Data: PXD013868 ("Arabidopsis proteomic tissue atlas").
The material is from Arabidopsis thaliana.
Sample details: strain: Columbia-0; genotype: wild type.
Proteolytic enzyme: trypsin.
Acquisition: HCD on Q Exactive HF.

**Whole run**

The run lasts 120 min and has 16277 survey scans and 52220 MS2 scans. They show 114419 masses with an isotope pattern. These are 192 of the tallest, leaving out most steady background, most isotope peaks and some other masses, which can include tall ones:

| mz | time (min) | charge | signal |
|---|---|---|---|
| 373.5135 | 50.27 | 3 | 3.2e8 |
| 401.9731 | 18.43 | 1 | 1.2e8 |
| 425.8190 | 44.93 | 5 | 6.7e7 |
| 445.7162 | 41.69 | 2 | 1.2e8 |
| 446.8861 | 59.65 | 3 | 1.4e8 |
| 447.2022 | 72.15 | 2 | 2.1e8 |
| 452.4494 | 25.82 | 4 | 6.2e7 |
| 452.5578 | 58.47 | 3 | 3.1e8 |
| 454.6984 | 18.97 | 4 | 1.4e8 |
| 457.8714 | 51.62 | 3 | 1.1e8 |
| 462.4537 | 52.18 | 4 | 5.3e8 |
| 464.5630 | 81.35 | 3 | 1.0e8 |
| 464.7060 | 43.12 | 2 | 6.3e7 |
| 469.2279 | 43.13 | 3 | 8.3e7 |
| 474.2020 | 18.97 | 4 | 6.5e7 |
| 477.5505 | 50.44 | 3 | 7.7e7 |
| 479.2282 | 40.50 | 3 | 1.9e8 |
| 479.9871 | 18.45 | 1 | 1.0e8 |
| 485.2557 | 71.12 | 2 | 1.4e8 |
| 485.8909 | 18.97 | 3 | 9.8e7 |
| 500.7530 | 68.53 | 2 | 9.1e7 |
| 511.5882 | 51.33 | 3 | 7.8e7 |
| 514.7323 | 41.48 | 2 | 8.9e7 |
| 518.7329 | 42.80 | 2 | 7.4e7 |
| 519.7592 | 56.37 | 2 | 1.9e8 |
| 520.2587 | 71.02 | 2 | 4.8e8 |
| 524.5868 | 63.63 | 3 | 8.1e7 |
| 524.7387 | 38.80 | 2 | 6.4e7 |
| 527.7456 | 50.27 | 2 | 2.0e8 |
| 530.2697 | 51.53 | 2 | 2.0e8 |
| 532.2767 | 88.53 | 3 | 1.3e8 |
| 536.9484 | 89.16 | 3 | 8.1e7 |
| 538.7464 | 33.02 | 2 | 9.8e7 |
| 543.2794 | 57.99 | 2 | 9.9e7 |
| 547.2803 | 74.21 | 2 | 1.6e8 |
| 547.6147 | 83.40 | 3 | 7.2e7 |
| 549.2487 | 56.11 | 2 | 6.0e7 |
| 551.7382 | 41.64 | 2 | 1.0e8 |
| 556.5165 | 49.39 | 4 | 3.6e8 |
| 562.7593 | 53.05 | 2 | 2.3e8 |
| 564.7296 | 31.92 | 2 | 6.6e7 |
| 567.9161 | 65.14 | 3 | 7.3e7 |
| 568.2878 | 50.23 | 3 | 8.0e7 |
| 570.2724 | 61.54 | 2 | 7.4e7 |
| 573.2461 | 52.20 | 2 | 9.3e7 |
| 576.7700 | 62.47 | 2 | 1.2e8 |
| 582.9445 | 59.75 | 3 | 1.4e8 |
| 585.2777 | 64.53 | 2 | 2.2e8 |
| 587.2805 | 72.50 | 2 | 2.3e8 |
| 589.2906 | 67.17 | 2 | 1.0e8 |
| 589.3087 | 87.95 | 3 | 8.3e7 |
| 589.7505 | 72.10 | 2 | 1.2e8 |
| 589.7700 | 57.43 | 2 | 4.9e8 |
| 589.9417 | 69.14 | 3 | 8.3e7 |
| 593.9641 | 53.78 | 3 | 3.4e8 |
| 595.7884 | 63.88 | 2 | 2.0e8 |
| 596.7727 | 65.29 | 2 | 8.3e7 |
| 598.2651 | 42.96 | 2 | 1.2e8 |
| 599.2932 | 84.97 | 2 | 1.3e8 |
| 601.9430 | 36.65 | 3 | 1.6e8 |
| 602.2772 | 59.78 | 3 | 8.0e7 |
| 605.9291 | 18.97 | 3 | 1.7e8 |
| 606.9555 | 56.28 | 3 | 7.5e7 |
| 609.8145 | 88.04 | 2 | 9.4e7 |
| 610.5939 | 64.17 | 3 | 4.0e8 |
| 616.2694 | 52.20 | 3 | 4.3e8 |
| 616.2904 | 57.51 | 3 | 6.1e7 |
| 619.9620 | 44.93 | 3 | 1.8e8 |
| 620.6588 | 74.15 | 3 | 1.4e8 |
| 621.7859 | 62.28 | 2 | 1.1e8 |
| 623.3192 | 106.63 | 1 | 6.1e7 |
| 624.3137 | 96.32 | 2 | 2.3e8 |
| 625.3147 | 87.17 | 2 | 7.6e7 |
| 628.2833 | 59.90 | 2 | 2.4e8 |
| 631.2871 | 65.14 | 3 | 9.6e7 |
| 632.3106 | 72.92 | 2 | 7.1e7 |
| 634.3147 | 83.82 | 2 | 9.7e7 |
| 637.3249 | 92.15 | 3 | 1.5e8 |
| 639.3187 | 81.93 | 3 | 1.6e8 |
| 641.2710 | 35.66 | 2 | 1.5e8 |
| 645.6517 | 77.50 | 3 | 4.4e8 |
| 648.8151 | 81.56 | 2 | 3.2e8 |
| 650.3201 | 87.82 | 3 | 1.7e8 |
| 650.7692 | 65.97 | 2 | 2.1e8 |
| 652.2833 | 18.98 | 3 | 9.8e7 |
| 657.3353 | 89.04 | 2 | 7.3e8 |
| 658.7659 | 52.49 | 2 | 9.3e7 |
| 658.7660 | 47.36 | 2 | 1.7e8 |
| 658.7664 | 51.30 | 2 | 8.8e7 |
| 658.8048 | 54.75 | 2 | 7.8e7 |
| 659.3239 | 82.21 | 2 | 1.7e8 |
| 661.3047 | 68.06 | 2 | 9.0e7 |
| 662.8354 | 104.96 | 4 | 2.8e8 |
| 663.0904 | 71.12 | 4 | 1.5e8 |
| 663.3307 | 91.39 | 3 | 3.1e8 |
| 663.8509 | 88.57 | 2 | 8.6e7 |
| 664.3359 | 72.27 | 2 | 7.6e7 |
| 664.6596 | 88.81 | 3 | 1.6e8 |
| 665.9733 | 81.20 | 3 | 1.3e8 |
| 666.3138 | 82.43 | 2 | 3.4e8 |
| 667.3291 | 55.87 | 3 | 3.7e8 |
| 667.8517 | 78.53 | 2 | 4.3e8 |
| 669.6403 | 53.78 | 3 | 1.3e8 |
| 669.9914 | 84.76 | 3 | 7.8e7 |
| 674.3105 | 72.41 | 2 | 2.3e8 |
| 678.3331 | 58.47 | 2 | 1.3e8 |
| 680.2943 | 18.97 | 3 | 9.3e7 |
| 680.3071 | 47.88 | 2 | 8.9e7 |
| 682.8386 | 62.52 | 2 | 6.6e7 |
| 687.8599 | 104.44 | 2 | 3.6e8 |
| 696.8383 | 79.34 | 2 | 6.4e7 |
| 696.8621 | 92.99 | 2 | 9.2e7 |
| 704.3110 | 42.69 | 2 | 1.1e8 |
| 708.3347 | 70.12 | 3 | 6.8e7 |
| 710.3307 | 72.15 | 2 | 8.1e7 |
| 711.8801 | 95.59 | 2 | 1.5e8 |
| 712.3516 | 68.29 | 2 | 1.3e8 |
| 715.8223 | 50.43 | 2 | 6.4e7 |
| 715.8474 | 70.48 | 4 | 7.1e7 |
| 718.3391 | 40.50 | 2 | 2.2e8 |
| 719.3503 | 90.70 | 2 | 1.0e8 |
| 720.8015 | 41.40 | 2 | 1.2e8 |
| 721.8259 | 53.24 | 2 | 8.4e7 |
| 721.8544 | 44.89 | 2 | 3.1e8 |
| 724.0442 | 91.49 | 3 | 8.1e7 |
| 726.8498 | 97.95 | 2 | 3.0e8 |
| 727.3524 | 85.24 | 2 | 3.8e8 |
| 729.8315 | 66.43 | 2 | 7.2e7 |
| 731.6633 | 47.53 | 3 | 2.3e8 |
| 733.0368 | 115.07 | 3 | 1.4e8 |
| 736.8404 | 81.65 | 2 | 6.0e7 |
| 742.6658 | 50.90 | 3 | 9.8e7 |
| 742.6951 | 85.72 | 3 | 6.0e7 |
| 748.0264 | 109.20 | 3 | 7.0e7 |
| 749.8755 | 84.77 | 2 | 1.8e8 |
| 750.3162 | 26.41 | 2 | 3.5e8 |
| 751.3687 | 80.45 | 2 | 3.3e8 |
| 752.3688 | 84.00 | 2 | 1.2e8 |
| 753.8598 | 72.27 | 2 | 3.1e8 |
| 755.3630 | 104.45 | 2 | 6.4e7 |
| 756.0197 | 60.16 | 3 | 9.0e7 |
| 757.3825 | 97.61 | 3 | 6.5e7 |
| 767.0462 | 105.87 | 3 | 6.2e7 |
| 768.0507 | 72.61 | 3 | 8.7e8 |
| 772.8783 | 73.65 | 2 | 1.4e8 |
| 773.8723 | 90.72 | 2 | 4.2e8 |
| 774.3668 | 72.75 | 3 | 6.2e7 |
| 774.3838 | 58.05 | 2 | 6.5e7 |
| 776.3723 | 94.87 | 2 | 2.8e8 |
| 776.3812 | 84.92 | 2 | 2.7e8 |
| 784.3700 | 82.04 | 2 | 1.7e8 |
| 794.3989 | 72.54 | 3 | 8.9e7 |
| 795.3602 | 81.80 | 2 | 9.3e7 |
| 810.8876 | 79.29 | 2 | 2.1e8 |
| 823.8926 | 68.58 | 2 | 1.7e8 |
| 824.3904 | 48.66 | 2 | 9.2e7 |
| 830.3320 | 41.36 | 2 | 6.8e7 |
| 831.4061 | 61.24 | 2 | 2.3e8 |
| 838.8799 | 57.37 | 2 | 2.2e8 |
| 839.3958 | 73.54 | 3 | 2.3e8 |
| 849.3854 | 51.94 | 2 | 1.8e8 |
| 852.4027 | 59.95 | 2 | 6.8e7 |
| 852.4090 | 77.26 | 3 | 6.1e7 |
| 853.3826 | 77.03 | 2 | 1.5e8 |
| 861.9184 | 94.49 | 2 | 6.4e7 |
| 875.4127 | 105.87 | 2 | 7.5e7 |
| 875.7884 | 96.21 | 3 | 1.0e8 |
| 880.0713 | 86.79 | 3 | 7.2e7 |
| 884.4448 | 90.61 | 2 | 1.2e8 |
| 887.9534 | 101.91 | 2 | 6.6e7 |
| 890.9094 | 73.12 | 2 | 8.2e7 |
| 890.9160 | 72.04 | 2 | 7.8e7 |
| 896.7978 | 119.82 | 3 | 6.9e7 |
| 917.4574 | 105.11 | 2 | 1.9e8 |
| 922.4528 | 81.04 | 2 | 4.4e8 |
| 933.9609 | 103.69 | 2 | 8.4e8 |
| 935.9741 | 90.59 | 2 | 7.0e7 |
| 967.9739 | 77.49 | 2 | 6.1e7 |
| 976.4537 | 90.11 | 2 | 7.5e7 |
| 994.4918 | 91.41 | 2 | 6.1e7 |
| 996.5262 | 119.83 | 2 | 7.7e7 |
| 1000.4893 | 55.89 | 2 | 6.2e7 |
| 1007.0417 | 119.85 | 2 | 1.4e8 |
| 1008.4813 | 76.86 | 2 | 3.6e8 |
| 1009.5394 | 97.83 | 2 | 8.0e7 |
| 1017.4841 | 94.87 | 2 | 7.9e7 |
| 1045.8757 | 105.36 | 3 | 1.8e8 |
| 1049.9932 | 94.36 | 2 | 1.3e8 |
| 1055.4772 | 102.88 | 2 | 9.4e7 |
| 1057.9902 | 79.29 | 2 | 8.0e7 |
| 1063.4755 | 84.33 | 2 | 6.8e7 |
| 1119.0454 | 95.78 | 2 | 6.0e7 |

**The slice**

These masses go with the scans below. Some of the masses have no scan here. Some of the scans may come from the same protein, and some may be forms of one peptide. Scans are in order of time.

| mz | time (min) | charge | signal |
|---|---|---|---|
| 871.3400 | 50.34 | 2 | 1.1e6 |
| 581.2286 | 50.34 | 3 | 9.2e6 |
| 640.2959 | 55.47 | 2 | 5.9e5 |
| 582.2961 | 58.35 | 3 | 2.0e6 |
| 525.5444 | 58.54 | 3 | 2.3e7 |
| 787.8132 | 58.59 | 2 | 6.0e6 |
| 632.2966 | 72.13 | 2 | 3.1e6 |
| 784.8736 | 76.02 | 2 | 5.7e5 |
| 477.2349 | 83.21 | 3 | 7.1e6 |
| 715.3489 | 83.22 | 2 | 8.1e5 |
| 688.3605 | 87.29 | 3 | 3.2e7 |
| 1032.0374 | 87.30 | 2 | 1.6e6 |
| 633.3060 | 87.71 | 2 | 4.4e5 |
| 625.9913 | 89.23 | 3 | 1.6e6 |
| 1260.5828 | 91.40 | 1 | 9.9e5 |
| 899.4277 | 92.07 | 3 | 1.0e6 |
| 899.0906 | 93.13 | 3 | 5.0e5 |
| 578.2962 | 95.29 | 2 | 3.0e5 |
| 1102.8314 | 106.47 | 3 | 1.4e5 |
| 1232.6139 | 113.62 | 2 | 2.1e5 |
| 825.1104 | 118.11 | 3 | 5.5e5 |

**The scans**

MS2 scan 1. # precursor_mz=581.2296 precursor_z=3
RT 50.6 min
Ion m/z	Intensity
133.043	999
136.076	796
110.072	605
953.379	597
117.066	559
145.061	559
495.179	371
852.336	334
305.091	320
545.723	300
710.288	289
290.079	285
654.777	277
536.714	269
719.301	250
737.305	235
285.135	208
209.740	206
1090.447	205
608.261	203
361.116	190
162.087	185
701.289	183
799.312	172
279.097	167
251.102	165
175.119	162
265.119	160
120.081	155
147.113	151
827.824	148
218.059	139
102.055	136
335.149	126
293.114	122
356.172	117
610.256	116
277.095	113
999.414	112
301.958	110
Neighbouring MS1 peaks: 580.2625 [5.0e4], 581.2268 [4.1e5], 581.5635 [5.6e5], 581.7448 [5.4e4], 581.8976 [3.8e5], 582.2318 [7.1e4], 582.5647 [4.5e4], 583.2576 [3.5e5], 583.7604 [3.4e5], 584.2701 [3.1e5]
Candidates, best first: {"SGC[Carbamidomethyl]EAFHTDELC[Carbamidomethyl]C[Carbamidomethyl]R": "confident, 99%"}
Ions assigned:
102.055 → imm. E
110.072 → imm. H
117.066 → a2
120.081 → imm. F
133.043 → imm. C(cam)
145.061 → b2
175.119 → y1
218.059 → int. GC[Carbamidomethyl]
277.095 → a3
285.135 → int. FH
290.079 → int. C[Carbamidomethyl]E
305.091 → b3
335.149 → y2
356.172 → int. AFH
361.116 → int. C[Carbamidomethyl]EA
495.179 → y3
536.714 → y8-H2O++
545.723 → y8++
608.261 → y4
610.256 → y9-H2O++
654.777 → y10++
710.288 → y11-H2O++
719.301 → y11++
737.305 → y5
799.312 → y12++
827.824 → y13++
852.336 → y6
953.379 → y7
1090.447 → y8

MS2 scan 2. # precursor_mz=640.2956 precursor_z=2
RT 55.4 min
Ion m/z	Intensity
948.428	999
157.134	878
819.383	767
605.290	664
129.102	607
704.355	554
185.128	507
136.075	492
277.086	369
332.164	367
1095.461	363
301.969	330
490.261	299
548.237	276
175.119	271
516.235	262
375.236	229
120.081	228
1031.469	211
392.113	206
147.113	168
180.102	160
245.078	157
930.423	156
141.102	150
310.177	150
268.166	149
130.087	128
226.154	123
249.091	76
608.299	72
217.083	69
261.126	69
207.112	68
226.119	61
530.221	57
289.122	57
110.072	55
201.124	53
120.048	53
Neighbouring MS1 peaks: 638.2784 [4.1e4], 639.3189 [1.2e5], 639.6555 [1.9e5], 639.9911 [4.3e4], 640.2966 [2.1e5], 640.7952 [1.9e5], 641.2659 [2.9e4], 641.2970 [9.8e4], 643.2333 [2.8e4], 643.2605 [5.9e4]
Candidates, best first: {"ALM[Oxidation]EDVDDSLR": "confident, 99%"}
Ions assigned:
157.134 → a2
175.119 → y1
185.128 → b2
201.124 → int. SL
217.083 → int. ED-CO
245.078 → int. ED
249.091 → int. M[Oxidation]E-CO
261.126 → int. LM[Oxidation]
268.166 → b3-CH4SO
277.086 → int. M[Oxidation]E
332.164 → b3
375.236 → y3
392.113 → int. M[Oxidation]ED
490.261 → y4
516.235 → y9-CH4SO++
548.237 → y9++
605.290 → y5
608.299 → precursor-CH4SO++
704.355 → y6
819.383 → y7
930.423 → y8-H2O
948.428 → y8
1031.469 → y9-CH4SO
1095.461 → y9

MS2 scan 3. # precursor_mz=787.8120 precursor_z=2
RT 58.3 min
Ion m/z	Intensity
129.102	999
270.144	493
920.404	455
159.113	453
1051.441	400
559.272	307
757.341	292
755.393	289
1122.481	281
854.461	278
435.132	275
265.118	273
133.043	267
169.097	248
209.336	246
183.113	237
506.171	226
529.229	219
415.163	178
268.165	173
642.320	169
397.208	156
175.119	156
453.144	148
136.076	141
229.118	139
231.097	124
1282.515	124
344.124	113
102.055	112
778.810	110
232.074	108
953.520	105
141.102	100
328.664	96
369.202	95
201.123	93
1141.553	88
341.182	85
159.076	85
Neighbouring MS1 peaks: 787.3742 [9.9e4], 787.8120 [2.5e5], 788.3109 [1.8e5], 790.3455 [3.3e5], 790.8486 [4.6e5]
Candidates, best first: {"EYC[Carbamidomethyl]AMYDIC[Carbamidomethyl]GHR": "confident, 99%"}
Ions assigned:
102.055 → a1
133.043 → imm. C(cam)
136.076 → imm. Y
175.119 → y1
265.118 → a2
369.202 → y3
435.132 → b3-H2O
453.144 → b3
506.171 → b4-H2O
529.229 → y4
642.320 → y5
757.341 → y6
778.810 → precursor-H2O++
920.404 → y7
1051.441 → y8
1122.481 → y9
1282.515 → y10

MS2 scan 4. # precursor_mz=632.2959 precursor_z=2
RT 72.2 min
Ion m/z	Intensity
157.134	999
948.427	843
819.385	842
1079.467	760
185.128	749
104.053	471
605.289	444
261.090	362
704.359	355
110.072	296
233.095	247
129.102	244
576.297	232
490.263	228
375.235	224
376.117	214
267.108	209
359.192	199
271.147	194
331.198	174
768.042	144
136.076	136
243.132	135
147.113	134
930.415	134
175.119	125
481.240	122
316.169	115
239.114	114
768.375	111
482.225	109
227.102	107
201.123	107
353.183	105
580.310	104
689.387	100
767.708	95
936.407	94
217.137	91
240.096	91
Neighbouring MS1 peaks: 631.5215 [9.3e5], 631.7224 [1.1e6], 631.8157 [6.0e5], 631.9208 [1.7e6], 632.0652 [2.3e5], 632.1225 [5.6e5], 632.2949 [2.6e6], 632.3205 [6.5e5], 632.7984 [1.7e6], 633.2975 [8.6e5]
Against scan 2, the neutral mass is about 16.00 Da lighter. The peaks in common include that scan's b2, y1, y3, y4, y5, y6, y7 and y8. Shifted by that mass: scan 2's b3 to 316.169, y9 to 1079.467.
Candidates, best first: {"ALMEDVDDSLR": "confident, 99%"}
Ions assigned:
104.053 → imm. M
157.134 → a2
175.119 → y1
185.128 → b2
201.123 → int. SL
233.095 → int. ME-CO
261.090 → int. ME
316.169 → b3
375.235 → y3
376.117 → int. MED
490.263 → y4
605.289 → y5
704.359 → y6
819.385 → y7
930.415 → y8-H2O
948.427 → y8
1079.467 → y9

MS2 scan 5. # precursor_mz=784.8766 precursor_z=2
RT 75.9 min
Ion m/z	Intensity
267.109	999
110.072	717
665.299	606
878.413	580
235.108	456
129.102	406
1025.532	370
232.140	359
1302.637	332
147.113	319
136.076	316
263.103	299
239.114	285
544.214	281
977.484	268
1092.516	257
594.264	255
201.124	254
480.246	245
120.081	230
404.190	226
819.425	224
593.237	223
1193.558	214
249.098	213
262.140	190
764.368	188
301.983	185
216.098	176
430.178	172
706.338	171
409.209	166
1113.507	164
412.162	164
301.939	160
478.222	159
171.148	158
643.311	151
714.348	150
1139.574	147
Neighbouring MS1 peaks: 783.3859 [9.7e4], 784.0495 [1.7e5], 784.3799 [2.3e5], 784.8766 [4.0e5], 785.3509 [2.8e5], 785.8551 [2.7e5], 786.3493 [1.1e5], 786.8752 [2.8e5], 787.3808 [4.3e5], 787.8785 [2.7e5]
Candidates, best first: {"HEYNPLTAYAFDK": "confident, 99%"}
Ions assigned:
110.072 → imm. H
120.081 → imm. F
129.102 → y1-H2O
136.076 → imm. Y
147.113 → y1
235.108 → int. AY
239.114 → a2
249.098 → b2-H2O
262.140 → y2
263.103 → int. FD
267.109 → b2
409.209 → y3
412.162 → b3-H2O
480.246 → y4
544.214 → b4
643.311 → y5
714.348 → y6
1025.532 → y9
1139.574 → y10
1302.637 → y11

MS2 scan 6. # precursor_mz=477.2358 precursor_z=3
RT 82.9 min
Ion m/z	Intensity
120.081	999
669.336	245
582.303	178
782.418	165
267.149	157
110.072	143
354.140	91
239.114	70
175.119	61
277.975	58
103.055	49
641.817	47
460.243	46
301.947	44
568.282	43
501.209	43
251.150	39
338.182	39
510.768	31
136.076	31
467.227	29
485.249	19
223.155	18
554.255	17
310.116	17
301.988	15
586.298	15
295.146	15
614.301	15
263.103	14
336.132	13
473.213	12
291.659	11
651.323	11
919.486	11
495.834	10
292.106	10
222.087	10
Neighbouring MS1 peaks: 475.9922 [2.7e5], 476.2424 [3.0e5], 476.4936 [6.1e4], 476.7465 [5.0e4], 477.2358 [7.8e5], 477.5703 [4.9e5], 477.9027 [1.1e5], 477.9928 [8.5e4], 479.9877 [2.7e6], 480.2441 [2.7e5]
Candidates, best first: {"FFDTHLSPFYR": "confident, 99%"}
Ions assigned:
110.072 → imm. H
120.081 → imm. F
136.076 → imm. Y
175.119 → y1
223.155 → int. HL-CO
239.114 → int. TH
251.150 → int. HL
263.103 → int. FD
267.149 → a2
291.659 → y4++
295.146 → b2
336.132 → int. DTH-H2O
338.182 → y2
354.140 → int. DTH
460.243 → y7++
467.227 → int. DTHL
485.249 → y3
501.209 → int. FDTH
510.768 → y8++
568.282 → y9++
582.303 → y4
641.817 → y10++
651.323 → y5-H2O
669.336 → y5
782.418 → y6
919.486 → y7

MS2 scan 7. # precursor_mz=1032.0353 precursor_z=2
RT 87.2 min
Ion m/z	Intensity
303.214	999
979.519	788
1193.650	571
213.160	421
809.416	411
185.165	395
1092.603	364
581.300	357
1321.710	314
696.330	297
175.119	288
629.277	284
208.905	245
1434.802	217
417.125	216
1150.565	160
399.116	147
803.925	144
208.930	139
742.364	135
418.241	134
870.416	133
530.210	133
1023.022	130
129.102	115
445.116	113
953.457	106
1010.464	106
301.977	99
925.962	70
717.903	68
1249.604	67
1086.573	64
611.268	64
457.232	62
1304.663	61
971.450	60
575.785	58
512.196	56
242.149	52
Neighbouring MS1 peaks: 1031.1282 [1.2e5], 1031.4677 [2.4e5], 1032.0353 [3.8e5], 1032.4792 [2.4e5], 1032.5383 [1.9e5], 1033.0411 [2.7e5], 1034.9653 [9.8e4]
Candidates, best first: {"VLEDGDLQTLGIIDYDKR": "confident, 99%"}
Ions assigned:
175.119 → y1
185.165 → a2
213.160 → b2
242.149 → int. LQ
303.214 → y2
417.125 → int. EDGD
418.241 → y3
457.232 → b4
581.300 → y4
611.268 → b6-H2O
629.277 → b6
696.330 → y5
717.903 → y12++
742.364 → b7
803.925 → y14++
809.416 → y6
870.416 → b8
925.962 → y16++
953.457 → b9-H2O
979.519 → y8
1023.022 → precursor-H2O++
1092.603 → y9
1193.650 → y10
1321.710 → y11
1434.802 → y12

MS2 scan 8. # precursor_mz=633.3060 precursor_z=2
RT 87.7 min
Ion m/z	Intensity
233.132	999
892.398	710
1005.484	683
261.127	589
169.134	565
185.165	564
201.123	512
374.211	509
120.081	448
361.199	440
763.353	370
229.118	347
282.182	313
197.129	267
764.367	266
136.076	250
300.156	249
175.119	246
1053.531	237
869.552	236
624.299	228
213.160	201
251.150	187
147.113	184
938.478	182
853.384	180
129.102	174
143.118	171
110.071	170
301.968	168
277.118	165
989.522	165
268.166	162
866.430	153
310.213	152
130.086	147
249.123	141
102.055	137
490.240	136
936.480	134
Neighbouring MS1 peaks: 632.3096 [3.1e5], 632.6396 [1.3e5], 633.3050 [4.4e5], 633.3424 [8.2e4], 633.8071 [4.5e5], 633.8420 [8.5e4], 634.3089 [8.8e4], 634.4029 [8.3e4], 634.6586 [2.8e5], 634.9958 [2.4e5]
Candidates, best first: {"M[Oxidation]LLEC[Carbamidomethyl]LEWR": "confident, 99%"}
Ions assigned:
102.055 → imm. E
175.119 → y1
197.129 → b2-CH4SO
233.132 → a2
261.127 → b2
310.213 → b3-CH4SO
361.199 → y2
374.211 → b3
490.240 → y3
624.299 → precursor-H2O++
763.353 → y5
892.398 → y6
1005.484 → y7

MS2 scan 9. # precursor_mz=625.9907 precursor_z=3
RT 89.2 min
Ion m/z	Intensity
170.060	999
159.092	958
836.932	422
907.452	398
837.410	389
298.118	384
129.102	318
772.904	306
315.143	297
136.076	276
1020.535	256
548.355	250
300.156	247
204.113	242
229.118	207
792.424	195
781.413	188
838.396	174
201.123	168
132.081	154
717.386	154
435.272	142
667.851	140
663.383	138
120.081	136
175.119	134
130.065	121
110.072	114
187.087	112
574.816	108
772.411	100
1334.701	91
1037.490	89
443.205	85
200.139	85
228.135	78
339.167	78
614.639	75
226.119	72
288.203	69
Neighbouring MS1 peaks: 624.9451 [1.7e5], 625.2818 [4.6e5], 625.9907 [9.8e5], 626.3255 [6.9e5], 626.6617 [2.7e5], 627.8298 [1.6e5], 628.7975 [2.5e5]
Candidates, best first: {"WQQVADKLDEDLFIR": "confident, 99%"}
Ions assigned:
120.081 → imm. F
159.092 → imm. W
175.119 → y1
200.139 → int. QV-CO
201.123 → int. LD-CO
228.135 → int. QV
229.118 → int. LD
288.203 → y2
298.118 → b2-NH3
315.143 → b2
435.272 → y3
443.205 → b3
548.355 → y4
574.816 → y9++
663.383 → y5
667.851 → y11++
717.386 → y12++
772.411 → y13-H2O++
772.904 → y13-NH3++
781.413 → y13++
792.424 → y6
836.932 → y14-NH3++
907.452 → y7
1020.535 → y8
1334.701 → y11

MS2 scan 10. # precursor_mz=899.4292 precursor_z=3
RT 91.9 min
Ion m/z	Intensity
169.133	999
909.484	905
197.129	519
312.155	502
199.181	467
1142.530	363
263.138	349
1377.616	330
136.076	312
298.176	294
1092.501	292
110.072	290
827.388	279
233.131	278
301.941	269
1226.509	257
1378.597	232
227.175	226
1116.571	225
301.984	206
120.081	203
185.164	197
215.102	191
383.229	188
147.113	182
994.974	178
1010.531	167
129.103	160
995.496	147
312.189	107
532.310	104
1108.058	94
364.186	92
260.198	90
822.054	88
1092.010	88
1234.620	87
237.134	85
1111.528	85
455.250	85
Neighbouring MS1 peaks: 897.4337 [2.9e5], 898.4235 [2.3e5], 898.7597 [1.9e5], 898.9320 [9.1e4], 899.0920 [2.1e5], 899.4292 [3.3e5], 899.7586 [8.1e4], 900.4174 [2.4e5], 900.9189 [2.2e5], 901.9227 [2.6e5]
Candidates, best first: {"VDPVTGEM[Oxidation]FTFGYSHTPPYLTYR isolated at M+2": "fairly confident, 90%"}
Ions assigned:
110.072 → imm. H
120.081 → imm. F
136.076 → imm. Y
215.102 → b2
298.176 → int. PVT
312.155 → b3
455.250 → y7++
827.388 → y21+++
909.484 → y7
1010.531 → y8
1092.010 → y18++
1142.530 → y19++
1234.620 → y10

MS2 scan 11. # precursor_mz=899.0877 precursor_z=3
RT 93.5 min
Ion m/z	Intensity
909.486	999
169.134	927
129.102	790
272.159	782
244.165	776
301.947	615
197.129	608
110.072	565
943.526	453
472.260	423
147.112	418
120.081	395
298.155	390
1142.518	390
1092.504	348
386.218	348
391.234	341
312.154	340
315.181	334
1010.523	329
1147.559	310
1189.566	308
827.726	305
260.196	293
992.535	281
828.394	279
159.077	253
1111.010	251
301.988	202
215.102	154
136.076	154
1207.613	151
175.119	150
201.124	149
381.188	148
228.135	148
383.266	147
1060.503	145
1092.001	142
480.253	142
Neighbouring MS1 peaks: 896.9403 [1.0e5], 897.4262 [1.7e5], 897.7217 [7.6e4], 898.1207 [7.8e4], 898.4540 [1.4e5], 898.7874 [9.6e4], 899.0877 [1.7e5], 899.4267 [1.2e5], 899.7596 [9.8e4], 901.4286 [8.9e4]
Candidates, best first: {"VDPVTGEM[Oxidation]FTFGYSHTPPYLTYR isolated at M+1": "fairly confident, 90%"}
Ions assigned:
110.072 → imm. H
120.081 → imm. F
136.076 → imm. Y
175.119 → y1
215.102 → b2
312.154 → b3
909.486 → y7
992.535 → y8-H2O
1010.523 → y8
1092.001 → y18++
1092.504 → y18++ isotope
1142.518 → y19++

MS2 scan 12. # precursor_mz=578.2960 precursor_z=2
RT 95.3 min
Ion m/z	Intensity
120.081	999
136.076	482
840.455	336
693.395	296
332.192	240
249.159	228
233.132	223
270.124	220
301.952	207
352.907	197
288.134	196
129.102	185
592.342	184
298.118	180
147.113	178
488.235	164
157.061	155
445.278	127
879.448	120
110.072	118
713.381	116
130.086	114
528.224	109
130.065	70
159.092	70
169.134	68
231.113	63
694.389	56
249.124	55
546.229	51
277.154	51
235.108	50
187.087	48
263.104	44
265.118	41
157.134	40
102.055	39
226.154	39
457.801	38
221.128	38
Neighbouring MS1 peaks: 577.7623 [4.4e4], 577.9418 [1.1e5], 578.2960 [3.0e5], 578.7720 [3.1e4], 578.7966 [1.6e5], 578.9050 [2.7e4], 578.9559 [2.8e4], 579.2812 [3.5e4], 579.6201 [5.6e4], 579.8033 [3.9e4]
Candidates, best first: {"EWFTFIGQK": "confident, 99%"}
Ions assigned:
102.055 → a1
120.081 → imm. F
129.102 → y1-H2O
130.086 → y1-NH3
147.113 → y1
159.092 → imm. W
221.128 → int. FT-CO
231.113 → int. FT-H2O
249.124 → int. FT
288.134 → a2
298.118 → b2-H2O
332.192 → y3
445.278 → y4
546.229 → b4-H2O
592.342 → y5
693.395 → y6
840.455 → y7

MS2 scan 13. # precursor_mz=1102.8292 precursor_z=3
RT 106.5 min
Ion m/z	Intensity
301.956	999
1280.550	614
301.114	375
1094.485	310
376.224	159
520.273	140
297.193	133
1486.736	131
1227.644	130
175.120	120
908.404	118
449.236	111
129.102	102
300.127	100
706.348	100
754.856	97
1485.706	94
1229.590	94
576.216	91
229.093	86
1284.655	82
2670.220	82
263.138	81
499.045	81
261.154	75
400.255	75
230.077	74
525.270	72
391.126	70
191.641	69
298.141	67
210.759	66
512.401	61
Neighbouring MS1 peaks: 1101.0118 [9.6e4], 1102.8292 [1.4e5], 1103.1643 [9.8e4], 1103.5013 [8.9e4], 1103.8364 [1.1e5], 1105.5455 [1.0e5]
Candidates, best first: {"NDAM[Oxidation]GADYPAKPM[Oxidation]ALYATIWDASDWATSGGK": "fairly confident, 90%"}
Ions assigned:
129.102 → y1-H2O
230.077 → b2
261.154 → y3
297.193 → int. PAK
301.114 → b3
391.126 → int. DAM[Oxidation]G
449.236 → y5
520.273 → y6
576.216 → b6
706.348 → y7
908.404 → y9
1094.485 → y11
1280.550 → y12

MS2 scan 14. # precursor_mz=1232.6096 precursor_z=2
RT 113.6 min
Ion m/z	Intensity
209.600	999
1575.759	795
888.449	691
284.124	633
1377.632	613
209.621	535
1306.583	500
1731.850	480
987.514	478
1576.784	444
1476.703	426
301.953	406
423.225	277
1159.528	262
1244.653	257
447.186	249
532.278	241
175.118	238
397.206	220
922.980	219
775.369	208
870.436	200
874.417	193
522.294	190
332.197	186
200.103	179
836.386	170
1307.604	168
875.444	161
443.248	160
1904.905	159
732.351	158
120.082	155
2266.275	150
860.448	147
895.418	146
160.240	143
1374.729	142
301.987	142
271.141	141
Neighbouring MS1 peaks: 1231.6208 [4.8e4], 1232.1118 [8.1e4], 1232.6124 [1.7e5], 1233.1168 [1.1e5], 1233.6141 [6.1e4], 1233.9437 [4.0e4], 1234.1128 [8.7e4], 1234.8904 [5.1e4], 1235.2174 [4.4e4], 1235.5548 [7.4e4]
Candidates, best first: {"LPADYTAGVVVAFYTSNGDVFEK isolated at M+1": "fairly confident, 90%"}
Ions assigned:
120.082 → imm. F
284.124 → int. PAD
397.206 → b4
423.225 → y3
447.186 → int. PADY
522.294 → y4
732.351 → b7
860.448 → a9
870.436 → b9-H2O
888.449 → b9
895.418 → y8
987.514 → b10
1159.528 → y10
1306.583 → y11
1377.632 → y12
1476.703 → y13
1575.759 → y14
1731.850 → y16

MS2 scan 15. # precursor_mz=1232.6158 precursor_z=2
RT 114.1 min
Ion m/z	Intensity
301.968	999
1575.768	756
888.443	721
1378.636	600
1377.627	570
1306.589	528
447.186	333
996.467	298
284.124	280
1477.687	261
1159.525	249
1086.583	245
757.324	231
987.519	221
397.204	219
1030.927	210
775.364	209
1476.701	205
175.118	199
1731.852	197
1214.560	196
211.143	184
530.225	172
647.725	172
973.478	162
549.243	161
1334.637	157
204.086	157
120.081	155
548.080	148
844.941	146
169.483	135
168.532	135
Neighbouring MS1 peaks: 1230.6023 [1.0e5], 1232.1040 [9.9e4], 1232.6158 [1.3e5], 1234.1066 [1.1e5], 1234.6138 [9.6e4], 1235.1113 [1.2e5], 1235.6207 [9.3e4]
Candidates, best first: {"LPADYTAGVVVAFYTSNGDVFEK isolated at M+1": "fairly confident, 90%"}
Ions assigned:
120.081 → imm. F
211.143 → b2
284.124 → int. PAD
397.204 → b4
447.186 → int. PADY
888.443 → b9
987.519 → b10
996.467 → y9
1086.583 → b11
1159.525 → y10
1306.589 → y11
1377.627 → y12
1378.636 → y12 isotope
1476.701 → y13
1575.768 → y14
1731.852 → y16

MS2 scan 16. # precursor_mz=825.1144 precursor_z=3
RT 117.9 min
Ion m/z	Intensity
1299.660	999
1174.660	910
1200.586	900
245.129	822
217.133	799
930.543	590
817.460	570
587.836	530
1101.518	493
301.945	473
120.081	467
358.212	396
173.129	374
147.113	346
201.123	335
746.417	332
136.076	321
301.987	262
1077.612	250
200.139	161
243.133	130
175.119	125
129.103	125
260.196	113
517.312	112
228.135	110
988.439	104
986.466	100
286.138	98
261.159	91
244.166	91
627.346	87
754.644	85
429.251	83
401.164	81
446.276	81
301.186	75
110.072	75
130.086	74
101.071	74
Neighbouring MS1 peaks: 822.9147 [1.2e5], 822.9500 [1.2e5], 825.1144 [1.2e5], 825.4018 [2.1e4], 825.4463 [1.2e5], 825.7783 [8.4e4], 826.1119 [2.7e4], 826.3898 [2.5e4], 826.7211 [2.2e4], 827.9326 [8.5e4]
Candidates, best first: {"SLIYSGDHDLVVPFLATQAWIK": "fairly confident, 90%"}
Ions assigned:
101.071 → imm. Q
110.072 → imm. H
120.081 → imm. F
129.103 → y1-H2O
130.086 → y1-NH3
136.076 → imm. Y
147.113 → y1
173.129 → a2
201.123 → b2
217.133 → int. PF-CO
245.129 → int. PF
260.196 → y2
261.159 → int. FL
358.212 → int. PFL
429.251 → y3-NH3
446.276 → y3
517.312 → y4
587.836 → y10++
746.417 → y6
817.460 → y7
930.543 → y8
988.439 → b9
1077.612 → y9
1101.518 → b10
1174.660 → y10
1200.586 → b11
1299.660 → b12

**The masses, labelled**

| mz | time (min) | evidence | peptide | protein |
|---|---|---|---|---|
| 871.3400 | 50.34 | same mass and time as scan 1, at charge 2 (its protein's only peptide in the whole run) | SGC[Carbamidomethyl]EAFHTDELC[Carbamidomethyl]C[Carbamidomethyl]R | Pathogenesis-related thaumatin superfamily protein (A0A1P8B068) (rests on one peptide) |
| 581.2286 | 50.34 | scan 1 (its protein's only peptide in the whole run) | SGC[Carbamidomethyl]EAFHTDELC[Carbamidomethyl]C[Carbamidomethyl]R | Pathogenesis-related thaumatin superfamily protein (A0A1P8B068) (rests on one peptide) |
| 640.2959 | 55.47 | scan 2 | ALM[Oxidation]EDVDDSLR | F14J16.8 (Q9LG29) |
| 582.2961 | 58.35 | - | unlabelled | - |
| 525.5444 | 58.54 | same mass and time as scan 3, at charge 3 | EYC[Carbamidomethyl]AMYDIC[Carbamidomethyl]GHR | ATNPC1-2 |
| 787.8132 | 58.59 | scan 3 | EYC[Carbamidomethyl]AMYDIC[Carbamidomethyl]GHR | ATNPC1-2 |
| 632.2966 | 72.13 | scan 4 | ALMEDVDDSLR | F14J16.8 (Q9LG29) |
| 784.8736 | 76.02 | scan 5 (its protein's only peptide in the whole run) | HEYNPLTAYAFDK | KIN7D (rests on one peptide) |
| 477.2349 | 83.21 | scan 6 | FFDTHLSPFYR | ATNPC1-2 |
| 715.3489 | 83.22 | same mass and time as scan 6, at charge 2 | FFDTHLSPFYR | ATNPC1-2 |
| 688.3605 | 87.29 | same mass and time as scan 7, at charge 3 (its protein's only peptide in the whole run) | VLEDGDLQTLGIIDYDKR | CCD1 (rests on one peptide) |
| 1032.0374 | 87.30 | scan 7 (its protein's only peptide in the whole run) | VLEDGDLQTLGIIDYDKR | CCD1 (rests on one peptide) |
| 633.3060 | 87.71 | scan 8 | M[Oxidation]LLEC[Carbamidomethyl]LEWR | F14J16.8 (Q9LG29) |
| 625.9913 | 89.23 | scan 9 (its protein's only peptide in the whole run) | WQQVADKLDEDLFIR | At1g30760 (rests on one peptide) |
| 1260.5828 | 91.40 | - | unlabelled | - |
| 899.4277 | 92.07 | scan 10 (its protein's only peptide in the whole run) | VDPVTGEM[Oxidation]FTFGYSHTPPYLTYR isolated at M+2 | CCD1 (rests on one peptide) |
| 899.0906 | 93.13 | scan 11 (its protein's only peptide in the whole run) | VDPVTGEM[Oxidation]FTFGYSHTPPYLTYR isolated at M+1 | CCD1 (rests on one peptide) |
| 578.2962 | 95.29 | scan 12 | EWFTFIGQK | ATNPC1-2 |
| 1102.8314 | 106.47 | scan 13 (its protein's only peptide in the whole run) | NDAM[Oxidation]GADYPAKPM[Oxidation]ALYATIWDASDWATSGGK | XTH30 (rests on one peptide) |
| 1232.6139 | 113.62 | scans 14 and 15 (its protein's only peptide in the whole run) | LPADYTAGVVVAFYTSNGDVFEK isolated at M+1 | XTH30 (rests on one peptide) |
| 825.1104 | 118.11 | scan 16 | SLIYSGDHDLVVPFLATQAWIK | SCPL11 (or a close relative) |

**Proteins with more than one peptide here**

- Scans 2, 4 and 8: 2 peptides of F14J16.8 (Q9LG29). These scans cover residues 14-24 and 75-83 of its 344 residues.
- Scans 3, 6 and 12: 3 peptides of Patched family protein (ATNPC1-2, F4JTN1). These scans cover residues 36-47, 189-197 and 406-416 of its 1297 residues.
- Scans 7, 10 and 11: 2 peptides of Carotenoid 9,10(9',10')-cleavage dioxygenase 1 (CCD1, O65572). These scans cover residues 197-214 and 225-247 of its 538 residues.
- Scans 13, 14 and 15: 2 peptides of Probable xyloglucan endotransglucosylase/hydrolase protein 30 (XTH30, Q38908). These scans cover residues 83-105 and 180-210 of its 343 residues.